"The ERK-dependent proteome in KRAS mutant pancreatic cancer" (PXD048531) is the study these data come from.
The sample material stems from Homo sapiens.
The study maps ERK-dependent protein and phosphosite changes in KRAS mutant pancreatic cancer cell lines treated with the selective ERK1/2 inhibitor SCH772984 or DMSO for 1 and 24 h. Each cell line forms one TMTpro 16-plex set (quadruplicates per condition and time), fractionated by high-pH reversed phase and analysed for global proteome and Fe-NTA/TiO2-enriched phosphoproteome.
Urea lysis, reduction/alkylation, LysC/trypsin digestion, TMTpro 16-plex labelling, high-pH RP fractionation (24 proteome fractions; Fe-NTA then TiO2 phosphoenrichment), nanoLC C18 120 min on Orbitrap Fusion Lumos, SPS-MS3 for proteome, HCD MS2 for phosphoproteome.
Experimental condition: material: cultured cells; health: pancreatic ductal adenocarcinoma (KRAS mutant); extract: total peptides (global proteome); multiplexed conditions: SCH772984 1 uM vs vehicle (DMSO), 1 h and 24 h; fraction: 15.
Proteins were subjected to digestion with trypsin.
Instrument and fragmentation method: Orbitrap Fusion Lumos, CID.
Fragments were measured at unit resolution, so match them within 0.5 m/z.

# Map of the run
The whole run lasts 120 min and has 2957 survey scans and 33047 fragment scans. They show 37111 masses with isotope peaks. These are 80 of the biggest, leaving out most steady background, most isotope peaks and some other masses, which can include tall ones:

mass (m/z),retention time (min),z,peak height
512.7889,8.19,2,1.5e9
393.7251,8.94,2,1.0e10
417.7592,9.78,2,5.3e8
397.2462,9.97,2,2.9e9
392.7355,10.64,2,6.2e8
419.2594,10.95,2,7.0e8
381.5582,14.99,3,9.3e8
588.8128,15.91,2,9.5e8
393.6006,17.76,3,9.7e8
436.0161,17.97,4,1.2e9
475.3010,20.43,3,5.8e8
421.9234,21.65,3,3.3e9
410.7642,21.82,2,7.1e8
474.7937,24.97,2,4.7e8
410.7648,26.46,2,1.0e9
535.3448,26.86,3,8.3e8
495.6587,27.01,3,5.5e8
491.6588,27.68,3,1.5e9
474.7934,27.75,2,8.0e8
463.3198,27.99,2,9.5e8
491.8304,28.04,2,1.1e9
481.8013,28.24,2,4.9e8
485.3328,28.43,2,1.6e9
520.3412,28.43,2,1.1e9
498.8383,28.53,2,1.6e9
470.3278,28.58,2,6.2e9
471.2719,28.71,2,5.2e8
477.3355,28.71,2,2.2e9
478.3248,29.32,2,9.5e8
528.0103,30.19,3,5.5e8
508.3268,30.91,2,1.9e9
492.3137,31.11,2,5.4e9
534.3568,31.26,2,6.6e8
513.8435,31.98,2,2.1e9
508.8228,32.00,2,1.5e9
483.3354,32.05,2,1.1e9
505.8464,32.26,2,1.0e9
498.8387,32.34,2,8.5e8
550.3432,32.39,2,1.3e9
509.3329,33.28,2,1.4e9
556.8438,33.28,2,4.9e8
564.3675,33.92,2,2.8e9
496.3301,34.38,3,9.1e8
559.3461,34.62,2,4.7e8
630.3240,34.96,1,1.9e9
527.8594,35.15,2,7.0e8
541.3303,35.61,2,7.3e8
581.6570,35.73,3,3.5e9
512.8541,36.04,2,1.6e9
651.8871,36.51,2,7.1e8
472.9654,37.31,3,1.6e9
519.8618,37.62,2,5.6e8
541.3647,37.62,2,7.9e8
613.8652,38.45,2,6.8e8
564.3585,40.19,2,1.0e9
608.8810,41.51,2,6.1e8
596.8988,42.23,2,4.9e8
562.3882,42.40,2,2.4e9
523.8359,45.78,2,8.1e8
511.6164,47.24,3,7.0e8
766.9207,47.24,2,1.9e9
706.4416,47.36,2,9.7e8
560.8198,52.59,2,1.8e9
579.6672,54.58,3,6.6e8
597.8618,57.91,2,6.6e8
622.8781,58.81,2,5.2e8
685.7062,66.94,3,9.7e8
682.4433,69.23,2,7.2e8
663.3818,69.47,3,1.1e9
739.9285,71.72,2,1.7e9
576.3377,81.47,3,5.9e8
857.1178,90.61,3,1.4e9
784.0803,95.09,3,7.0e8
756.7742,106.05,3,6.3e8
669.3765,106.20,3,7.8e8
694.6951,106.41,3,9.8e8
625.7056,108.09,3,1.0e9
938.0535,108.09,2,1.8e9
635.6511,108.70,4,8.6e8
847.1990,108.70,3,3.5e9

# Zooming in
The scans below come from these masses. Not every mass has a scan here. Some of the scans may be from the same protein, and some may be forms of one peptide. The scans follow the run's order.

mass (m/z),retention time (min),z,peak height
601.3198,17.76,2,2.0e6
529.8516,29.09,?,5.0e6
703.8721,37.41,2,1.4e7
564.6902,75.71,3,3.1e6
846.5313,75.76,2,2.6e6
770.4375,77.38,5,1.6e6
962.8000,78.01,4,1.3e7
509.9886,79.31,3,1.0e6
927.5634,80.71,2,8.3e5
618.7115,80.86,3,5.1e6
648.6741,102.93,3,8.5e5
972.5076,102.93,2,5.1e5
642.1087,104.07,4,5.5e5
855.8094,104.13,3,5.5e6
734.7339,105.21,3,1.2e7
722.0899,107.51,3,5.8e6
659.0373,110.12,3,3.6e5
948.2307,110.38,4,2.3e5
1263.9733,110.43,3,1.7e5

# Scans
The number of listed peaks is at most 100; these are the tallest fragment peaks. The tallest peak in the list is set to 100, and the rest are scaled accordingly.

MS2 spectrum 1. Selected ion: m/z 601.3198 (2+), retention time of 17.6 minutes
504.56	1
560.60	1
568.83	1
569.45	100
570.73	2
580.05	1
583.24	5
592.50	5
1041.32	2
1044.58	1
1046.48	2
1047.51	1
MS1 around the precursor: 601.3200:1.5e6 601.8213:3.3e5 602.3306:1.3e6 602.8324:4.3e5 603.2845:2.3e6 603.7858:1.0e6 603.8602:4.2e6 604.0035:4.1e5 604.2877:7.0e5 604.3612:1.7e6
Ranking:
1. (tmtpro)-QVM(ox)NAYR (0.50)
2. another sequence or form (0.50)
Source protein: BOS complex subunit NCLN (NCLN, Q969V3), if the peptide is right
Peak identities: precursor-H2O 2+ (592.50)

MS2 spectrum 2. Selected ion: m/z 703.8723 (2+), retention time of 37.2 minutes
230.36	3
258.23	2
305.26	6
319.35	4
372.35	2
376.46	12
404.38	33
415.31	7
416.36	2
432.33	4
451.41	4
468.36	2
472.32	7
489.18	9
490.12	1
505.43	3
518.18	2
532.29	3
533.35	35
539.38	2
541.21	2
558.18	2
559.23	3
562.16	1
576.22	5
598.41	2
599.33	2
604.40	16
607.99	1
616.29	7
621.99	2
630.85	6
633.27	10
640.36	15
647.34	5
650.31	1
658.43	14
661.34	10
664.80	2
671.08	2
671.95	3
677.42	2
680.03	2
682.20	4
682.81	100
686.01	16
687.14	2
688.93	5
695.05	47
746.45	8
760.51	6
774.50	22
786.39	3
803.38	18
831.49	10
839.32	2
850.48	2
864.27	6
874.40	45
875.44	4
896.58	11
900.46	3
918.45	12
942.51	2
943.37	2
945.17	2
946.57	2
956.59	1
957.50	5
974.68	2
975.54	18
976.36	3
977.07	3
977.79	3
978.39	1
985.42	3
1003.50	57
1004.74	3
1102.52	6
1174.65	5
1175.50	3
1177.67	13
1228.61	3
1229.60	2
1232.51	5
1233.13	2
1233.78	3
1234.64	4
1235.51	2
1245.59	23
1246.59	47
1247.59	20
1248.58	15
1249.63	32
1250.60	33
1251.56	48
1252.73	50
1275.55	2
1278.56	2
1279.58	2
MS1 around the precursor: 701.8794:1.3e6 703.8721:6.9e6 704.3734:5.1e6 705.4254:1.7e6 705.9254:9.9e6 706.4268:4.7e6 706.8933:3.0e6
Ranking:
1. (tmtpro)-VEAGLGSGPC(cam)R (0.99)
Source protein: MMS19 nucleotide excision repair protein homolog (MMS19, Q96T76)
Peak identities: y3 (432.33); y4 (489.18); y5 (576.22); y6 (633.27); y8 (803.38); y9 (874.40); y10 (1003.50); b1 (404.38); b2 (533.35); b3 (604.40); b4 (661.34); b5 (774.50); b6 (831.49); b7 (918.45); b8 (975.54); b10 (1232.51); y4-NH3 (472.32); y5-NH3 (559.23); y6-NH3 (616.29); y8-NH3 (786.39); y10-H2O (985.42); b7-H2O (900.46); b8-H2O (957.50); a1 (376.46); a2 (505.43); precursor-H2O 2+ (695.05); y4 M+1 (490.12); y9 M+1 (875.44); b8 M+1 (976.36)

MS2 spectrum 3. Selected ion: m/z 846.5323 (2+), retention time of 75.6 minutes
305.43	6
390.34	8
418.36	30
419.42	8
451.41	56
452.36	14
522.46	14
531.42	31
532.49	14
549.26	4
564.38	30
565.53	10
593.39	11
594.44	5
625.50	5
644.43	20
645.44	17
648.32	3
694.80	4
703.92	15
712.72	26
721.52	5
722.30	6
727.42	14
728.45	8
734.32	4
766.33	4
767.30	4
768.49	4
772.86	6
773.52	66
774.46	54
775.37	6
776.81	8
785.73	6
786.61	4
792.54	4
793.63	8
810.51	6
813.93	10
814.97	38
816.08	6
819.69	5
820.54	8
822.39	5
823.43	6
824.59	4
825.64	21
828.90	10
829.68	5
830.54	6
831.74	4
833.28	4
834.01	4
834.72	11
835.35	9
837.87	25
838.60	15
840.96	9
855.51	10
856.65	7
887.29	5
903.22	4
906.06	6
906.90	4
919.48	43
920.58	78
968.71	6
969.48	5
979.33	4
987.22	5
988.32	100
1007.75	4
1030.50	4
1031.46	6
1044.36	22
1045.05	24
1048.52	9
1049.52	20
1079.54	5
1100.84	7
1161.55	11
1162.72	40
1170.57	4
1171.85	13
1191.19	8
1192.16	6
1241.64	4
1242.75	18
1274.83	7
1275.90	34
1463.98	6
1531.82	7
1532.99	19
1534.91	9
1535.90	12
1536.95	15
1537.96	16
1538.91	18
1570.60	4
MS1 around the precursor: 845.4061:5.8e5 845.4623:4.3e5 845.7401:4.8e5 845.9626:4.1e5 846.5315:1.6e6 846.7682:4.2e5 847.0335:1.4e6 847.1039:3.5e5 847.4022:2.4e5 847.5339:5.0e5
Ranking:
1. (tmtpro)-LILEPTQAAK(tmtpro) (0.99)
Source protein: Midasin (MDN1, Q9NU22)
Peak identities: y1 (451.41); y2 (522.46); y3 (593.39); y4 (721.52); y5 (822.39); y6 (919.48); y7 (1048.52); y8 (1161.55); y9 (1274.83); b1 (418.36); b2 (531.42); b3 (644.43); b4 (773.52); b8 (1170.57); b9 (1241.64); y7-H2O (1030.50); a1 (390.34); precursor-H2O 2+ (837.87); b1 M+1 (419.42); y1 M+1 (452.36); b2 M+1 (532.49); y3 M+1 (594.44)

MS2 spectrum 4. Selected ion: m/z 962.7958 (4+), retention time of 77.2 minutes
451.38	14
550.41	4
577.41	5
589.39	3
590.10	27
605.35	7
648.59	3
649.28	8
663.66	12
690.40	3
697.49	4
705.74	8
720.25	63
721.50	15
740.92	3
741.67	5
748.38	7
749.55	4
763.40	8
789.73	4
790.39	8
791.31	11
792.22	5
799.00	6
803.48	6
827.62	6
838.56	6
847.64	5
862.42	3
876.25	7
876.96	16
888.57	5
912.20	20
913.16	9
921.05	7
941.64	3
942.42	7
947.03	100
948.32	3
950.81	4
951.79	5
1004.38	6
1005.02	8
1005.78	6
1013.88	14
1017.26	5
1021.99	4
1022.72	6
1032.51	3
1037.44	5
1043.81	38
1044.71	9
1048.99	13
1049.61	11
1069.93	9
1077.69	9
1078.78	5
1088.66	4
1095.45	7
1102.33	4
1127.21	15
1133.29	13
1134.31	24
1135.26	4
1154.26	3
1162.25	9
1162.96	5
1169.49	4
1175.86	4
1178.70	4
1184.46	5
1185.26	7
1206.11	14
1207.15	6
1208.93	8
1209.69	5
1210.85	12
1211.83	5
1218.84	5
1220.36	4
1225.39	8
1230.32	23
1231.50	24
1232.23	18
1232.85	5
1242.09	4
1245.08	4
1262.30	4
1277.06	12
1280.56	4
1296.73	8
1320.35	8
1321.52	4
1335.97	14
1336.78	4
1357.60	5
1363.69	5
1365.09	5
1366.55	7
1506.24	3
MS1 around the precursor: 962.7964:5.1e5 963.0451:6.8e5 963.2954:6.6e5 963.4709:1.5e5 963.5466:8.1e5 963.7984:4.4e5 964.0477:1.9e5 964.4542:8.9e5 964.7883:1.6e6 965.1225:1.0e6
Ranking:
1. (tmtpro)-TK(tmtpro)PQDM(ox)ISAGGESVAGITAISGK(tmtpro)PGDK(tmtpro) (0.99)
Source protein: Calpastatin (CAST, P20810)
Peak identities: y1 (451.38); y7 (1296.73); y8 2+ (705.74); y13 2+ (912.20); y16 2+ (1069.93); y19 2+ (1162.25); y20 2+ (1206.11); y21 2+ (1262.30); y22 2+ (1335.97); b2 (838.56); b5 (1178.70); b5 2+ (590.10); b6 2+ (663.66); b8 2+ (763.40); b14 2+ (1013.88); b15 2+ (1048.99); b16 2+ (1077.69); b17 2+ (1134.31); b20 2+ (1277.06); b21 2+ (1320.35); b23 3+ (1043.81); b26 3+ (1133.29); y4 or b7 2+ (720.25)

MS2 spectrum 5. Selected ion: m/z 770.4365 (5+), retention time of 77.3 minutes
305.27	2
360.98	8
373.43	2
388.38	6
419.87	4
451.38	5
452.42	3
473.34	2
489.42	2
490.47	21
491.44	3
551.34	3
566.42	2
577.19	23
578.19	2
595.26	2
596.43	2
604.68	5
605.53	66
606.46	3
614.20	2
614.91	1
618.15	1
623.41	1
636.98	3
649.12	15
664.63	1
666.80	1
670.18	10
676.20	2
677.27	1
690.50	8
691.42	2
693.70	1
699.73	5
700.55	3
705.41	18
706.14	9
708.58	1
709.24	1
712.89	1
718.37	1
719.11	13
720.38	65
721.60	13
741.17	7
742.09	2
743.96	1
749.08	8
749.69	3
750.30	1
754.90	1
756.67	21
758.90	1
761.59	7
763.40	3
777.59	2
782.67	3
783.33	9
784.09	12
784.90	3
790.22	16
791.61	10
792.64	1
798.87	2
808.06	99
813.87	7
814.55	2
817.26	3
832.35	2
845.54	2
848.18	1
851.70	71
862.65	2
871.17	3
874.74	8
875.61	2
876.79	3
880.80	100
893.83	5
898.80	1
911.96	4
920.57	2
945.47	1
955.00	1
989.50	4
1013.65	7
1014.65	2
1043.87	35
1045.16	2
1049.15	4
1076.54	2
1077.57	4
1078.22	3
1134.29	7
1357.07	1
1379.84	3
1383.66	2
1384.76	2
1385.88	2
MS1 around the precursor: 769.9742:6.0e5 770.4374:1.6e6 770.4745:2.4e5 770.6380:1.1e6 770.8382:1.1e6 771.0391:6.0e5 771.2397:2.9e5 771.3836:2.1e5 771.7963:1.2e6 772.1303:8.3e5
The same neutral mass as scan 4, in a different charge state and at about the same time. Recurring here: that scan's b8 2+, b14 2+, b15 2+, b16 2+, b17 2+, b23 3+, y1 and y8 2+.
Ranking:
1. (tmtpro)-TK(tmtpro)PQDM(ox)ISAGGESVAGITAISGK(tmtpro)PGDK(tmtpro) (0.99)
Source protein: Calpastatin (CAST, P20810)
Peak identities: y1 (451.38); y2 (566.42); y4 (720.38); y4 2+ (360.98); y5 2+ (577.19); y6 2+ (605.53); y7 2+ (649.12); y8 2+ (705.41); y9 2+ (741.17); y10 2+ (791.61); b2 2+ (419.87); b8 2+ (763.40); b12 2+ (920.57); b14 2+ (1013.65); b15 2+ (1049.15); b16 2+ (1077.57); b17 2+ (1134.29); b23 3+ (1043.87)

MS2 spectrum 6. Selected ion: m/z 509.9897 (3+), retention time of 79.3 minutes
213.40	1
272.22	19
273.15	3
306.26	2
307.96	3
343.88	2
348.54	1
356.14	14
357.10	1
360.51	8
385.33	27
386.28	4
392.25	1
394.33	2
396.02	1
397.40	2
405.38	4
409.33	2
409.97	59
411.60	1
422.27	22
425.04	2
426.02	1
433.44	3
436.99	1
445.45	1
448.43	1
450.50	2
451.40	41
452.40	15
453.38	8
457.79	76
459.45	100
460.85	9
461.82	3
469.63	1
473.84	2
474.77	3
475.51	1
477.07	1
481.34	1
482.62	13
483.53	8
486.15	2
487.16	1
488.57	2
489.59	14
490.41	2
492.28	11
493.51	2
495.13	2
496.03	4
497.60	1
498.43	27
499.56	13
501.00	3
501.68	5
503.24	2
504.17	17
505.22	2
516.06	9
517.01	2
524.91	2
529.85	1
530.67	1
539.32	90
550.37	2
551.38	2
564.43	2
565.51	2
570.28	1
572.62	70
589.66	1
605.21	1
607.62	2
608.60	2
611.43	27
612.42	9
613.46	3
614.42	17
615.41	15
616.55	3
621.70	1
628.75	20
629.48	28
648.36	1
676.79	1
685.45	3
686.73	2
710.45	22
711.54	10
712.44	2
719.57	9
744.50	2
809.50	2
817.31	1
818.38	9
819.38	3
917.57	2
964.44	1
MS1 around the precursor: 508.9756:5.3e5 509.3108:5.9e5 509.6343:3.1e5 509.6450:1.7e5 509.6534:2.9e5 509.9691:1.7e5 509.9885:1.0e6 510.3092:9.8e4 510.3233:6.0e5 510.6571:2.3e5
Ranking:
1. (tmtpro)-QSAGAVVIILPR (0.99)
Source protein: BOS complex subunit NCLN (NCLN, Q969V3)
Peak identities: y2 (272.22); y3 (385.33); y4 (498.43); y5 (611.43); y5 2+ (306.26); y6 (710.45); y6 2+ (356.14); b1 (433.44); b5 (719.57); b6 (818.38); b6 2+ (409.97); b7 (917.57); b7 2+ (459.45); b8 2+ (516.06); b9 2+ (572.62); a2 (492.28); precursor-H2O 3+ (504.17); y3 M+1 (386.28); y5 M+1 (612.42); y6 M+1 (711.54); b6 M+1 (819.38)

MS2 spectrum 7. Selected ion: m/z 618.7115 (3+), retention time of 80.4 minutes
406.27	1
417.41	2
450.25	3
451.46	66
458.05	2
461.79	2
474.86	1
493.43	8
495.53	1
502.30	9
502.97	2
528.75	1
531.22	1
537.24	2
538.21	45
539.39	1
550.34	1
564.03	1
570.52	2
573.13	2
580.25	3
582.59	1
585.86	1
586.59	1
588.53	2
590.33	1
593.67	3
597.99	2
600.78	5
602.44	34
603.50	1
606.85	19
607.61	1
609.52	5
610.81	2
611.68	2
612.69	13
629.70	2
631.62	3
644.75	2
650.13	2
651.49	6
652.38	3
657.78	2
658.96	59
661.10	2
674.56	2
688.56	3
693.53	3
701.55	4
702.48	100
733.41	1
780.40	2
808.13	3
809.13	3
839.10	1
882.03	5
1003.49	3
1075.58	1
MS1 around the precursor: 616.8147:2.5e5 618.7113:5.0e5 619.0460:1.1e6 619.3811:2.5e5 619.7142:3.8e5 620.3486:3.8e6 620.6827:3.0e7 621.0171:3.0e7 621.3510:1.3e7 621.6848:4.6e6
Ranking:
1. (tmtpro)-LLATQTAAELSK(tmtpro) (0.99)
Source protein: Isoform 2 of NADH dehydrogenase [ubiquinone] flavoprotein 3, mitochondrial (NDUFV3, P56181-2)
Peak identities: y1 (451.46); y3 (651.49); y4 (780.40); b7 (1003.49); b7 2+ (502.30); b10 2+ (658.96); b11 2+ (702.48); b7-H2O 2+ (493.43); b11-H2O 2+ (693.53); y2 or b8 2+ (538.21); b3 or b9 2+ (602.44); precursor-H2O 3+ (612.69); y3 M+1 (652.38)

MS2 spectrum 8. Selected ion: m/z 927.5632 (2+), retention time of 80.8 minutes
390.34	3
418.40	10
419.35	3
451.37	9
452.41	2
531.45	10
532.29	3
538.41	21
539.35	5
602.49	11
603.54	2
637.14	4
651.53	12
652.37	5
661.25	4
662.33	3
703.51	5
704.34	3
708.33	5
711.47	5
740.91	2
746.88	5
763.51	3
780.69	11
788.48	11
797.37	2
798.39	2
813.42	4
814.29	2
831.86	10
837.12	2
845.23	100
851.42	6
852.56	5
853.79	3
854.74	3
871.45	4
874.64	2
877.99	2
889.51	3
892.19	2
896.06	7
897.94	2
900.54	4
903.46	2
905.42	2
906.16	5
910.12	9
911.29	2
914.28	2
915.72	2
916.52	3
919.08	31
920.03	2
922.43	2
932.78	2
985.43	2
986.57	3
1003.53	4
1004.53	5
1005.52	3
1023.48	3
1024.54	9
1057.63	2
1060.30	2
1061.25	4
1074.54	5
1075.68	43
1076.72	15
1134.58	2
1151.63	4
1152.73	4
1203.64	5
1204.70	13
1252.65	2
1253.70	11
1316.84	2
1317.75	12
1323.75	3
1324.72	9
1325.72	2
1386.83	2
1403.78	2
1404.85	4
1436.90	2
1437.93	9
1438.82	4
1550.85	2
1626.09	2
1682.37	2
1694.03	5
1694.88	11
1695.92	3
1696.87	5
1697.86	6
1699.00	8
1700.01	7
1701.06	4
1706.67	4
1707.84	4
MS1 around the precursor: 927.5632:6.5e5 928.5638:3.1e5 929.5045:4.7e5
Same neutral mass as scan 7, at another charge and at about the same time. Recurring here: scan 7's y1, y3 and y4.
Ranking:
1. (tmtpro)-LLATQTAAELSK(tmtpro) (0.99)
Source protein: Isoform 2 of NADH dehydrogenase [ubiquinone] flavoprotein 3, mitochondrial (NDUFV3, P56181-2)
Peak identities: y1 (451.37); y2 (538.41); y3 (651.53); y4 (780.69); y8 (1151.63); y10 (1323.75); b1 (418.40); b2 (531.45); b3 (602.49); b4 (703.51); b6 (932.78); b9 (1203.64); b10 (1316.84); b11 (1403.78); y4-NH3 (763.51); b7-NH3 (986.57); b8-NH3 (1057.63); b11-NH3 (1386.83); a1 (390.34); b1 M+1 (419.35); y1 M+1 (452.41); b2 M+1 (532.29); y2 M+1 (539.35); b3 M+1 (603.54); y3 M+1 (652.37); b4 M+1 (704.34)

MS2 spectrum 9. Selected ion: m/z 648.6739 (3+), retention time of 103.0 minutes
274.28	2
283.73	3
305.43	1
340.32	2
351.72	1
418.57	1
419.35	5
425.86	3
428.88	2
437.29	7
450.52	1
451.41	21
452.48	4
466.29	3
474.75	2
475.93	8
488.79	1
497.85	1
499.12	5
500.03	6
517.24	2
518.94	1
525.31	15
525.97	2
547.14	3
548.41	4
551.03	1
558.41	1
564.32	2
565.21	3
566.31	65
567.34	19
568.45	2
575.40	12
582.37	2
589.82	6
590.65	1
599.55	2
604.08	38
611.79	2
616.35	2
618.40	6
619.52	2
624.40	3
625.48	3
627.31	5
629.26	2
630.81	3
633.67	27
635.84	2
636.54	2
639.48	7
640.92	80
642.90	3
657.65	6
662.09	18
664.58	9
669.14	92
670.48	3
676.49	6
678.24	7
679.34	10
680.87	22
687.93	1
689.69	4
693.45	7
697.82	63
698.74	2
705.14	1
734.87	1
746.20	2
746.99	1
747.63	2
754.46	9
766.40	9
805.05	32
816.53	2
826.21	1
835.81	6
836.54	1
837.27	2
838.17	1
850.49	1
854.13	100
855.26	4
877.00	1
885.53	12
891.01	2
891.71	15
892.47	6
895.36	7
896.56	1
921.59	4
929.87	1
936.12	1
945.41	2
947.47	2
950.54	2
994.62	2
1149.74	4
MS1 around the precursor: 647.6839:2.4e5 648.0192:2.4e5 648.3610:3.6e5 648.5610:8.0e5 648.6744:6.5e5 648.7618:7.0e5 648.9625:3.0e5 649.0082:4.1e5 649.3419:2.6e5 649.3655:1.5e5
Ranking:
1. (tmtpro)-DSQMALVESLEYVR (0.90)
Source protein: Midasin (MDN1, Q9NU22)
Peak identities: y3 (437.29); y4 (566.31); y5 (679.34); y7 (895.36); y8 (994.62); b6 (950.54); b6 2+ (475.93); b7 2+ (525.31); b9 2+ (633.67); b13 2+ (885.53); b3-NH3 (618.40); b10-H2O 2+ (680.87); y6 or b4 (766.40); y4 M+1 (567.34); b3-NH3 M+1 (619.52)

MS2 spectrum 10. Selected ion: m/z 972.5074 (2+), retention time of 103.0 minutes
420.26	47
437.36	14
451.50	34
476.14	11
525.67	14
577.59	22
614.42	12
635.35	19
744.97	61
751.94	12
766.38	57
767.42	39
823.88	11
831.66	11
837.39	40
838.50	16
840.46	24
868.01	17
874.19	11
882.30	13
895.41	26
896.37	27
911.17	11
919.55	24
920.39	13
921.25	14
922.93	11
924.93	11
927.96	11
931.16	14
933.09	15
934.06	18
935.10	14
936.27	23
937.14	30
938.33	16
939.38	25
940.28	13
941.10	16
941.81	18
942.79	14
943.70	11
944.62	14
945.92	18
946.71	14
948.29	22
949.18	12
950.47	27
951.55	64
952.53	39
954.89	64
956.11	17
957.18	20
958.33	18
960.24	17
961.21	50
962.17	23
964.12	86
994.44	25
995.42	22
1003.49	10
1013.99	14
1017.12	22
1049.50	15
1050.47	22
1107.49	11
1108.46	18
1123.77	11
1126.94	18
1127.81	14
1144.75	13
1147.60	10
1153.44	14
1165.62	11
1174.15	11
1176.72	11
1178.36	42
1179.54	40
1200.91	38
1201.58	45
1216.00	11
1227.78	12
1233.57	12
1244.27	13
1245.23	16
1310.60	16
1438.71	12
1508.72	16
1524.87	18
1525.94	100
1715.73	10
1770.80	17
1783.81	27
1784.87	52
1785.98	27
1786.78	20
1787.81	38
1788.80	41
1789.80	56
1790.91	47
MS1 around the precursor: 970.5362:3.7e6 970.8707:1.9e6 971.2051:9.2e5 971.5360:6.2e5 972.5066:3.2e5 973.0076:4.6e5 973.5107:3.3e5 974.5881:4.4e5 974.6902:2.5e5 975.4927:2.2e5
Same neutral mass as scan 9, at another charge and at about the same time. Recurring here: that scan's b6, y3, y7 and y8.
Ranking:
1. (tmtpro)-DSQMALVESLEYVR (0.90)
Source protein: Midasin (MDN1, Q9NU22)
Peak identities: y3 (437.36); y7 (895.41); y8 (994.44); y9 (1107.49); y13 (1524.87); b1 (420.26); b3 (635.35); b5 (837.39); b6 (950.47); b7 (1049.50); y6 or b4 (766.38); b5 M+1 (838.50)

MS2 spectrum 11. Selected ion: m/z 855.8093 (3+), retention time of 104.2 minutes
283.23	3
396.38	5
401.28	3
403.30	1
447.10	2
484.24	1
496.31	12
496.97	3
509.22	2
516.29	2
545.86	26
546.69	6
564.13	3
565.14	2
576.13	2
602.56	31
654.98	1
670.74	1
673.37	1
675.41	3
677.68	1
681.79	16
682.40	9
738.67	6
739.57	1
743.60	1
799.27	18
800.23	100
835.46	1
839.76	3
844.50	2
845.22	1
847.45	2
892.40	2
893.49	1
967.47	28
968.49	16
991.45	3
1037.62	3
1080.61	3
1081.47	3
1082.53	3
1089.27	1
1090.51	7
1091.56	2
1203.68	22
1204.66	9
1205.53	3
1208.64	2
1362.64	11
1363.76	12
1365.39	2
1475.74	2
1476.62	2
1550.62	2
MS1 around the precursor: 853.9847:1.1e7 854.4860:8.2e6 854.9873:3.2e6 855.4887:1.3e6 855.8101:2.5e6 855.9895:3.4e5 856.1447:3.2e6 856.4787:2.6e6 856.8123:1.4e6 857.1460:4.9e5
Ranking:
1. (tmtpro)-VTAVC(cam)GVVLPGQLPAPGELGGNR (0.99)
Source protein: Midasin (MDN1, Q9NU22)
Peak identities: y5 (516.29); y8 (799.27); y10 (967.47); y11 (1080.61); y12 (1208.64); y14 (1362.64); y14 2+ (681.79); y15 (1475.74); y15 2+ (738.67); y22 2+ (1081.47); b4 (675.41); b5 (835.46); b6 (892.40); b7 (991.45); b7 2+ (496.31); b8 (1090.51); b8 2+ (545.86); b9 (1203.68); b9 2+ (602.56); b13 2+ (800.23); b6 M+1 (893.49); y10 M+1 (968.49); b8 M+1 (1091.56); b9 M+1 (1204.66); y14 M+1 (1363.76)

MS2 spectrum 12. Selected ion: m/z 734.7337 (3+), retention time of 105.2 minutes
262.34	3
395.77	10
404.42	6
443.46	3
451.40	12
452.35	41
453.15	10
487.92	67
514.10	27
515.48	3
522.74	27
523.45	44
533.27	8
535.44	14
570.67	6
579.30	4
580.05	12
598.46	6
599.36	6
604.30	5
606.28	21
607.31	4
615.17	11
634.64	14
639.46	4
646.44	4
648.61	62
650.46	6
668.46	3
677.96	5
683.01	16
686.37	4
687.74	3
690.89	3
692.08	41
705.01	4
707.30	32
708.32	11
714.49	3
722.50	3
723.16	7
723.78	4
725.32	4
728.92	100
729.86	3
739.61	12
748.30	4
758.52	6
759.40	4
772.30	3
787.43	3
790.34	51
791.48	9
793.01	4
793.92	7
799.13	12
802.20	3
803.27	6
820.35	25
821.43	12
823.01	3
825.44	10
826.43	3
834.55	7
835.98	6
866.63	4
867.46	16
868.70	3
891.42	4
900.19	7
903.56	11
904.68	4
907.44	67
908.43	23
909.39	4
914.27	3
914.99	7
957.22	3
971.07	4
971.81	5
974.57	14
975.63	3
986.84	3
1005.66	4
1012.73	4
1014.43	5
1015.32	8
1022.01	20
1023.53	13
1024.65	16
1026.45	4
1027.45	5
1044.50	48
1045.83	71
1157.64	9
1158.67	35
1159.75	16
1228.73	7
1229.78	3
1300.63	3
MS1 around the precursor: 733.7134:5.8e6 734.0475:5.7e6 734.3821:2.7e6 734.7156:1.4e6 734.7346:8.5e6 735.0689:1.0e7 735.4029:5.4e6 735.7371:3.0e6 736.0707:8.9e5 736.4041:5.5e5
Ranking:
1. (tmtpro)-VEAEGLAALHSLTAC(cam)LSR (0.99)
Source protein: MMS19 nucleotide excision repair protein homolog (MMS19, Q96T76)
Peak identities: y4 (535.44); y5 (606.28); y6 (707.30); y7 (820.35); y8 (907.44); y9 (1044.50); y9 2+ (522.74); y10 (1157.64); y10 2+ (579.30); y11 (1228.73); y11 2+ (615.17); y12 2+ (650.46); b2 (533.27); b3 (604.30); b5 (790.34); b5 2+ (395.77); b6 (903.56); b6 2+ (452.35); b7 (974.57); b7 2+ (487.92); b9 (1158.67); b9 2+ (580.05); b10 2+ (648.61); b11 2+ (692.08); b13 2+ (799.13); b14 2+ (834.55); b16 2+ (971.07); b11-H2O 2+ (683.01); b12-H2O 2+ (739.61); b14-H2O 2+ (825.44); precursor-H2O 3+ (728.92); y5 M+1 (607.31); y6 M+1 (708.32); b5 M+1 (791.48); y7 M+1 (821.43); b6 M+1 (904.68); y8 M+1 (908.43); b7 M+1 (975.63); b9 M+1 (1159.75); y11 M+1 (1229.78)

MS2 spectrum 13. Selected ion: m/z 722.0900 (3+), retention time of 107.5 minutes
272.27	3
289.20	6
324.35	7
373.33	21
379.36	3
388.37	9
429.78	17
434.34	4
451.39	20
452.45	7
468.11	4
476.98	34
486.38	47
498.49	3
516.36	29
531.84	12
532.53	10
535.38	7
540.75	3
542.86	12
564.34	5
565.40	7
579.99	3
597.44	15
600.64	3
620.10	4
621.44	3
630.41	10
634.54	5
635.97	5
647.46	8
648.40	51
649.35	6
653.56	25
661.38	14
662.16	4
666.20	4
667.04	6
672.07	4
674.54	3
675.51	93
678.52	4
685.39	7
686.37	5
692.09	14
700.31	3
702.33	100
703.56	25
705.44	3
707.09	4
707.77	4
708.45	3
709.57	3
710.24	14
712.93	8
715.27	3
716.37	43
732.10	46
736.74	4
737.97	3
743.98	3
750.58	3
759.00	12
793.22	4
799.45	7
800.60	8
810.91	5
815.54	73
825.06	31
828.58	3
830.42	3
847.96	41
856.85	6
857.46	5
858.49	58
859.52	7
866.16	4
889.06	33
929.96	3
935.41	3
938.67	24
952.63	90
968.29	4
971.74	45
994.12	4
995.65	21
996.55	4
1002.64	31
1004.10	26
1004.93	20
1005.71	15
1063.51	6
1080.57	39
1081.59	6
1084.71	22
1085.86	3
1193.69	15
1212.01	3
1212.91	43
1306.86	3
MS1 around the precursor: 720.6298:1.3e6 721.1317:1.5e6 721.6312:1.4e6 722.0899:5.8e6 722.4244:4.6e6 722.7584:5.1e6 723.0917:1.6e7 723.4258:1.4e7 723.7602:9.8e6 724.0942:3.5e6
Ranking:
1. (tmtpro)-ETLPLLLQHLWQVNR (0.99)
Source protein: MMS19 nucleotide excision repair protein homolog (MMS19, Q96T76)
Peak identities: y2 (289.20); y3 (388.37); y4 (516.36); y5 (702.33); y6 (815.54); y7 (952.63); y7 2+ (476.98); y8 (1080.57); y9 (1193.69); y9 2+ (597.44); y10 (1306.86); y11 2+ (710.24); y12 2+ (759.00); y14 2+ (866.16); b1 (434.34); b2 (535.38); b3 (648.40); b4 2+ (373.33); b5 (858.49); b5 2+ (429.78); b6 (971.74); b7 (1084.71); b7 2+ (542.86); b8 (1212.91); b9 2+ (675.51); b10 2+ (732.10); b11 2+ (825.06); b12 2+ (889.06); b13 2+ (938.67); b14 2+ (995.65); y5-NH3 (685.39); b3-H2O (630.41); precursor-H2O 3+ (716.37); b3 M+1 (649.35); b5 M+1 (859.52); y8 M+1 (1081.59); b7 M+1 (1085.86)

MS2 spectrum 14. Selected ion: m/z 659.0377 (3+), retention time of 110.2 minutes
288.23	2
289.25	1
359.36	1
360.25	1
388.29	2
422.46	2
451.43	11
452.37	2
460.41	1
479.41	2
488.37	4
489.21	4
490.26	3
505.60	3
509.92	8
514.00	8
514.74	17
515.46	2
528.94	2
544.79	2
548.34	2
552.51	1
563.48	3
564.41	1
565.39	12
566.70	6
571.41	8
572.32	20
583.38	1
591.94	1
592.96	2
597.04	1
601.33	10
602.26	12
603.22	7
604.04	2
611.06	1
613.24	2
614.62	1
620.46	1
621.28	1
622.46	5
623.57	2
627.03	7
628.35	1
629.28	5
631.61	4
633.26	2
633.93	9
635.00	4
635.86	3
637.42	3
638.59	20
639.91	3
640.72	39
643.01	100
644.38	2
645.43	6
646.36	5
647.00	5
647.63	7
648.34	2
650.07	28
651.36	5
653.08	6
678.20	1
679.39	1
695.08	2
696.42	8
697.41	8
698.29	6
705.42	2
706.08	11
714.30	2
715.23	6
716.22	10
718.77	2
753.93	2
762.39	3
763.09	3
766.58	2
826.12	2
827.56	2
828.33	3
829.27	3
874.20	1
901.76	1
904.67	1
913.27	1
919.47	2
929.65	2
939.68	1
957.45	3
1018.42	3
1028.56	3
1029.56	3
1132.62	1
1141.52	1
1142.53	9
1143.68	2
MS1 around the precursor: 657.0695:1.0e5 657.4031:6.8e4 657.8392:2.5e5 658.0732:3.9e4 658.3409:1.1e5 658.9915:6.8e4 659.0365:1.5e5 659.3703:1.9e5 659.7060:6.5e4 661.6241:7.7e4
Ranking:
1. (tmtpro)-DILSWVNFMNK(tmtpro) (0.90)
Source protein: Midasin (MDN1, Q9NU22)
Peak identities: y1 (451.43); y2 (565.39); y3 (696.42); y5 (957.45); y5 2+ (479.41); y6 2+ (528.94); b5 (919.47); b6 2+ (509.92); b8 2+ (640.72); b9 2+ (706.08); b10 2+ (763.09); y2-NH3 (548.34); y1 M+1 (452.37)

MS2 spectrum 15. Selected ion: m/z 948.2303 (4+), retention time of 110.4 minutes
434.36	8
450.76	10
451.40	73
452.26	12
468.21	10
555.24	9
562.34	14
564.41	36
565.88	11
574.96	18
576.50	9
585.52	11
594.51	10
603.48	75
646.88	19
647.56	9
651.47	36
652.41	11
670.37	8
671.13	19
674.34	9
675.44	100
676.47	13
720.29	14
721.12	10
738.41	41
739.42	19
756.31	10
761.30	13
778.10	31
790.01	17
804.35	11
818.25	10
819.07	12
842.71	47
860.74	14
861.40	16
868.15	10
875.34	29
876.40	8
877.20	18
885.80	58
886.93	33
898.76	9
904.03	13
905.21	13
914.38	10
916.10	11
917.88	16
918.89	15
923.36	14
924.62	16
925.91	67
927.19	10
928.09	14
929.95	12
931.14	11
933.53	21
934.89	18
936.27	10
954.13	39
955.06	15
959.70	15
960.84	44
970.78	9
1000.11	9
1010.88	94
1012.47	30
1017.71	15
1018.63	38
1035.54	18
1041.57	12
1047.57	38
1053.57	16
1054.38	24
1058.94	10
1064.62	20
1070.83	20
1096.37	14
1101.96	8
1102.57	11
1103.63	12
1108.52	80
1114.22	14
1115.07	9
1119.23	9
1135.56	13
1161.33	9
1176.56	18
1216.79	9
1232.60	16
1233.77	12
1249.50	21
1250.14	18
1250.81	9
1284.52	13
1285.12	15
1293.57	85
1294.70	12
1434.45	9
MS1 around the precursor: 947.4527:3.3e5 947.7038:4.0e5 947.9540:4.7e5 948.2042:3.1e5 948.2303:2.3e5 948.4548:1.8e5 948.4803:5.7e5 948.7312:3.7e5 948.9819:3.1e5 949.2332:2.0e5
Ranking:
1. (tmtpro)-EQLPPM(ox)SEDFLLDALSEDFSGPQNASSLK(tmtpro) (0.99)
Source protein: Calpastatin (CAST, P20810)
Peak identities: y1 (451.40); y2 (564.41); y3 (651.47); y4 (738.41); y9 2+ (603.48); y12 2+ (778.10); y13 2+ (842.71); y14 2+ (885.80); y17 2+ (1035.54); b2 (562.34); b3 (675.44); b7 (1103.63); b8 (1232.60); b14 2+ (954.13); b15 2+ (1010.88); b20 2+ (1293.57); b23 2+ (1434.45); b1 or y1-NH3 (434.36); y1 M+1 (452.26); y3 M+1 (652.41); b3 M+1 (676.47); y4 M+1 (739.42); b8 M+1 (1233.77)

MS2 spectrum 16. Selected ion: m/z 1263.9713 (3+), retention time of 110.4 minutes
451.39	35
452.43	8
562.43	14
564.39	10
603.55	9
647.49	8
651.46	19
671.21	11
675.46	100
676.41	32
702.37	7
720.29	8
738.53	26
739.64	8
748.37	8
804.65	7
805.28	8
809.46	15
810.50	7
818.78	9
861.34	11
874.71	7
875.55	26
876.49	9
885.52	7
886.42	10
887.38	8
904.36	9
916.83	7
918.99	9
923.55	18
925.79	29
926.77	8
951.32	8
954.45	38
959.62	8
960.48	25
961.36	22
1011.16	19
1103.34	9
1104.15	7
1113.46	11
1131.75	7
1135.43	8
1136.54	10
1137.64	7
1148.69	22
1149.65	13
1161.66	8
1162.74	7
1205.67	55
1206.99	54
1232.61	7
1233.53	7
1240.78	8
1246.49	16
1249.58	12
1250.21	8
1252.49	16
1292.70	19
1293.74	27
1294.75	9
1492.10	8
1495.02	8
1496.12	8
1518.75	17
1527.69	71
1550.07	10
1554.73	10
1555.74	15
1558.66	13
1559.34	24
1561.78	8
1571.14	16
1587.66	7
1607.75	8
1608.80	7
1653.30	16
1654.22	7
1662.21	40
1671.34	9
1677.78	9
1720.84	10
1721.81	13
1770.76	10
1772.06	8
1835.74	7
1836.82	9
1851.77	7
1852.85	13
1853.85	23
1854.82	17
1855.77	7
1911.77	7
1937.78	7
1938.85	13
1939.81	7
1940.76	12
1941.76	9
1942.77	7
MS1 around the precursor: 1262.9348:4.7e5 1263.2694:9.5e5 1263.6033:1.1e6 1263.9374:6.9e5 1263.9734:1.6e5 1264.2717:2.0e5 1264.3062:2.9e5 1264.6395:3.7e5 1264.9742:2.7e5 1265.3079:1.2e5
Same neutral mass as scan 15, in a different charge state and at about the same time. The peaks in common include scan 15's b3, b8, b14 2+, y1, y2, y3, y4 and y9 2+.
Ranking:
1. (tmtpro)-EQLPPM(ox)SEDFLLDALSEDFSGPQNASSLK(tmtpro) (0.99)
Source protein: Calpastatin (CAST, P20810)
Peak identities: y1 (451.39); y2 (564.39); y3 (651.46); y4 (738.53); y5 (809.46); y6 (923.55); y8 (1148.69); y9 (1205.67); y9 2+ (603.55); y10 (1292.70); y12 (1554.73); y14 (1770.76); y14 2+ (886.42); y26 2+ (1558.66); b2 (562.43); b3 (675.46); b8 (1232.61); b11 (1607.75); b12 (1720.84); b14 2+ (954.45); b19 2+ (1249.58); y8-NH3 (1131.75); b19-H2O 2+ (1240.78); y1 M+1 (452.43); b3 M+1 (676.41); y4 M+1 (739.64); y5 M+1 (810.50); y8 M+1 (1149.65); b11 M+1 (1608.80); b12 M+1 (1721.81)

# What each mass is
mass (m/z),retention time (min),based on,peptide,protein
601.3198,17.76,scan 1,(tmtpro)-QVM(ox)NAYR (only a guess),"NCLN, if the peptide is right"
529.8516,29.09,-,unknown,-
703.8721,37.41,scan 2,(tmtpro)-VEAGLGSGPC(cam)R,MMS19
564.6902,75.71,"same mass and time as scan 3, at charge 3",(tmtpro)-LILEPTQAAK(tmtpro),MDN1
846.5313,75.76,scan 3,(tmtpro)-LILEPTQAAK(tmtpro),MDN1
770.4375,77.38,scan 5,(tmtpro)-TK(tmtpro)PQDM(ox)ISAGGESVAGITAISGK(tmtpro)PGDK(tmtpro),CAST
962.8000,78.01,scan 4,(tmtpro)-TK(tmtpro)PQDM(ox)ISAGGESVAGITAISGK(tmtpro)PGDK(tmtpro),CAST
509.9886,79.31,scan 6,(tmtpro)-QSAGAVVIILPR,NCLN
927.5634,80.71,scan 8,(tmtpro)-LLATQTAAELSK(tmtpro),NDUFV3
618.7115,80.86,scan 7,(tmtpro)-LLATQTAAELSK(tmtpro),NDUFV3
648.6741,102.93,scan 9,(tmtpro)-DSQMALVESLEYVR,MDN1
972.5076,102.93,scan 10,(tmtpro)-DSQMALVESLEYVR,MDN1
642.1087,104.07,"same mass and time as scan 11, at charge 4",(tmtpro)-VTAVC(cam)GVVLPGQLPAPGELGGNR,MDN1
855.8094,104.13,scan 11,(tmtpro)-VTAVC(cam)GVVLPGQLPAPGELGGNR,MDN1
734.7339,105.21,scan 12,(tmtpro)-VEAEGLAALHSLTAC(cam)LSR,MMS19
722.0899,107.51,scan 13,(tmtpro)-ETLPLLLQHLWQVNR,MMS19
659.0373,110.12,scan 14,(tmtpro)-DILSWVNFMNK(tmtpro),MDN1
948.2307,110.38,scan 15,(tmtpro)-EQLPPM(ox)SEDFLLDALSEDFSGPQNASSLK(tmtpro),CAST
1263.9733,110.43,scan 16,(tmtpro)-EQLPPM(ox)SEDFLLDALSEDFSGPQNASSLK(tmtpro),CAST

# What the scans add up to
- Scans 2, 12 and 13: 3 peptides of MMS19 nucleotide excision repair protein homolog (MMS19, Q96T76). These scans cover residues 317-334, 571-585 and 785-795 of its 1030 residues.
- Scans 3, 9, 10, 11 and 14: 4 peptides of Midasin (MDN1, Q9NU22). These scans cover residues 267-289, 1604-1614, 4454-4467 and 5333-5342 of its 5596 residues.
- Scans 4, 5, 15 and 16: 2 peptides of Calpastatin (CAST, P20810). These scans cover residues 101-127 and 501-529 of its 708 residues.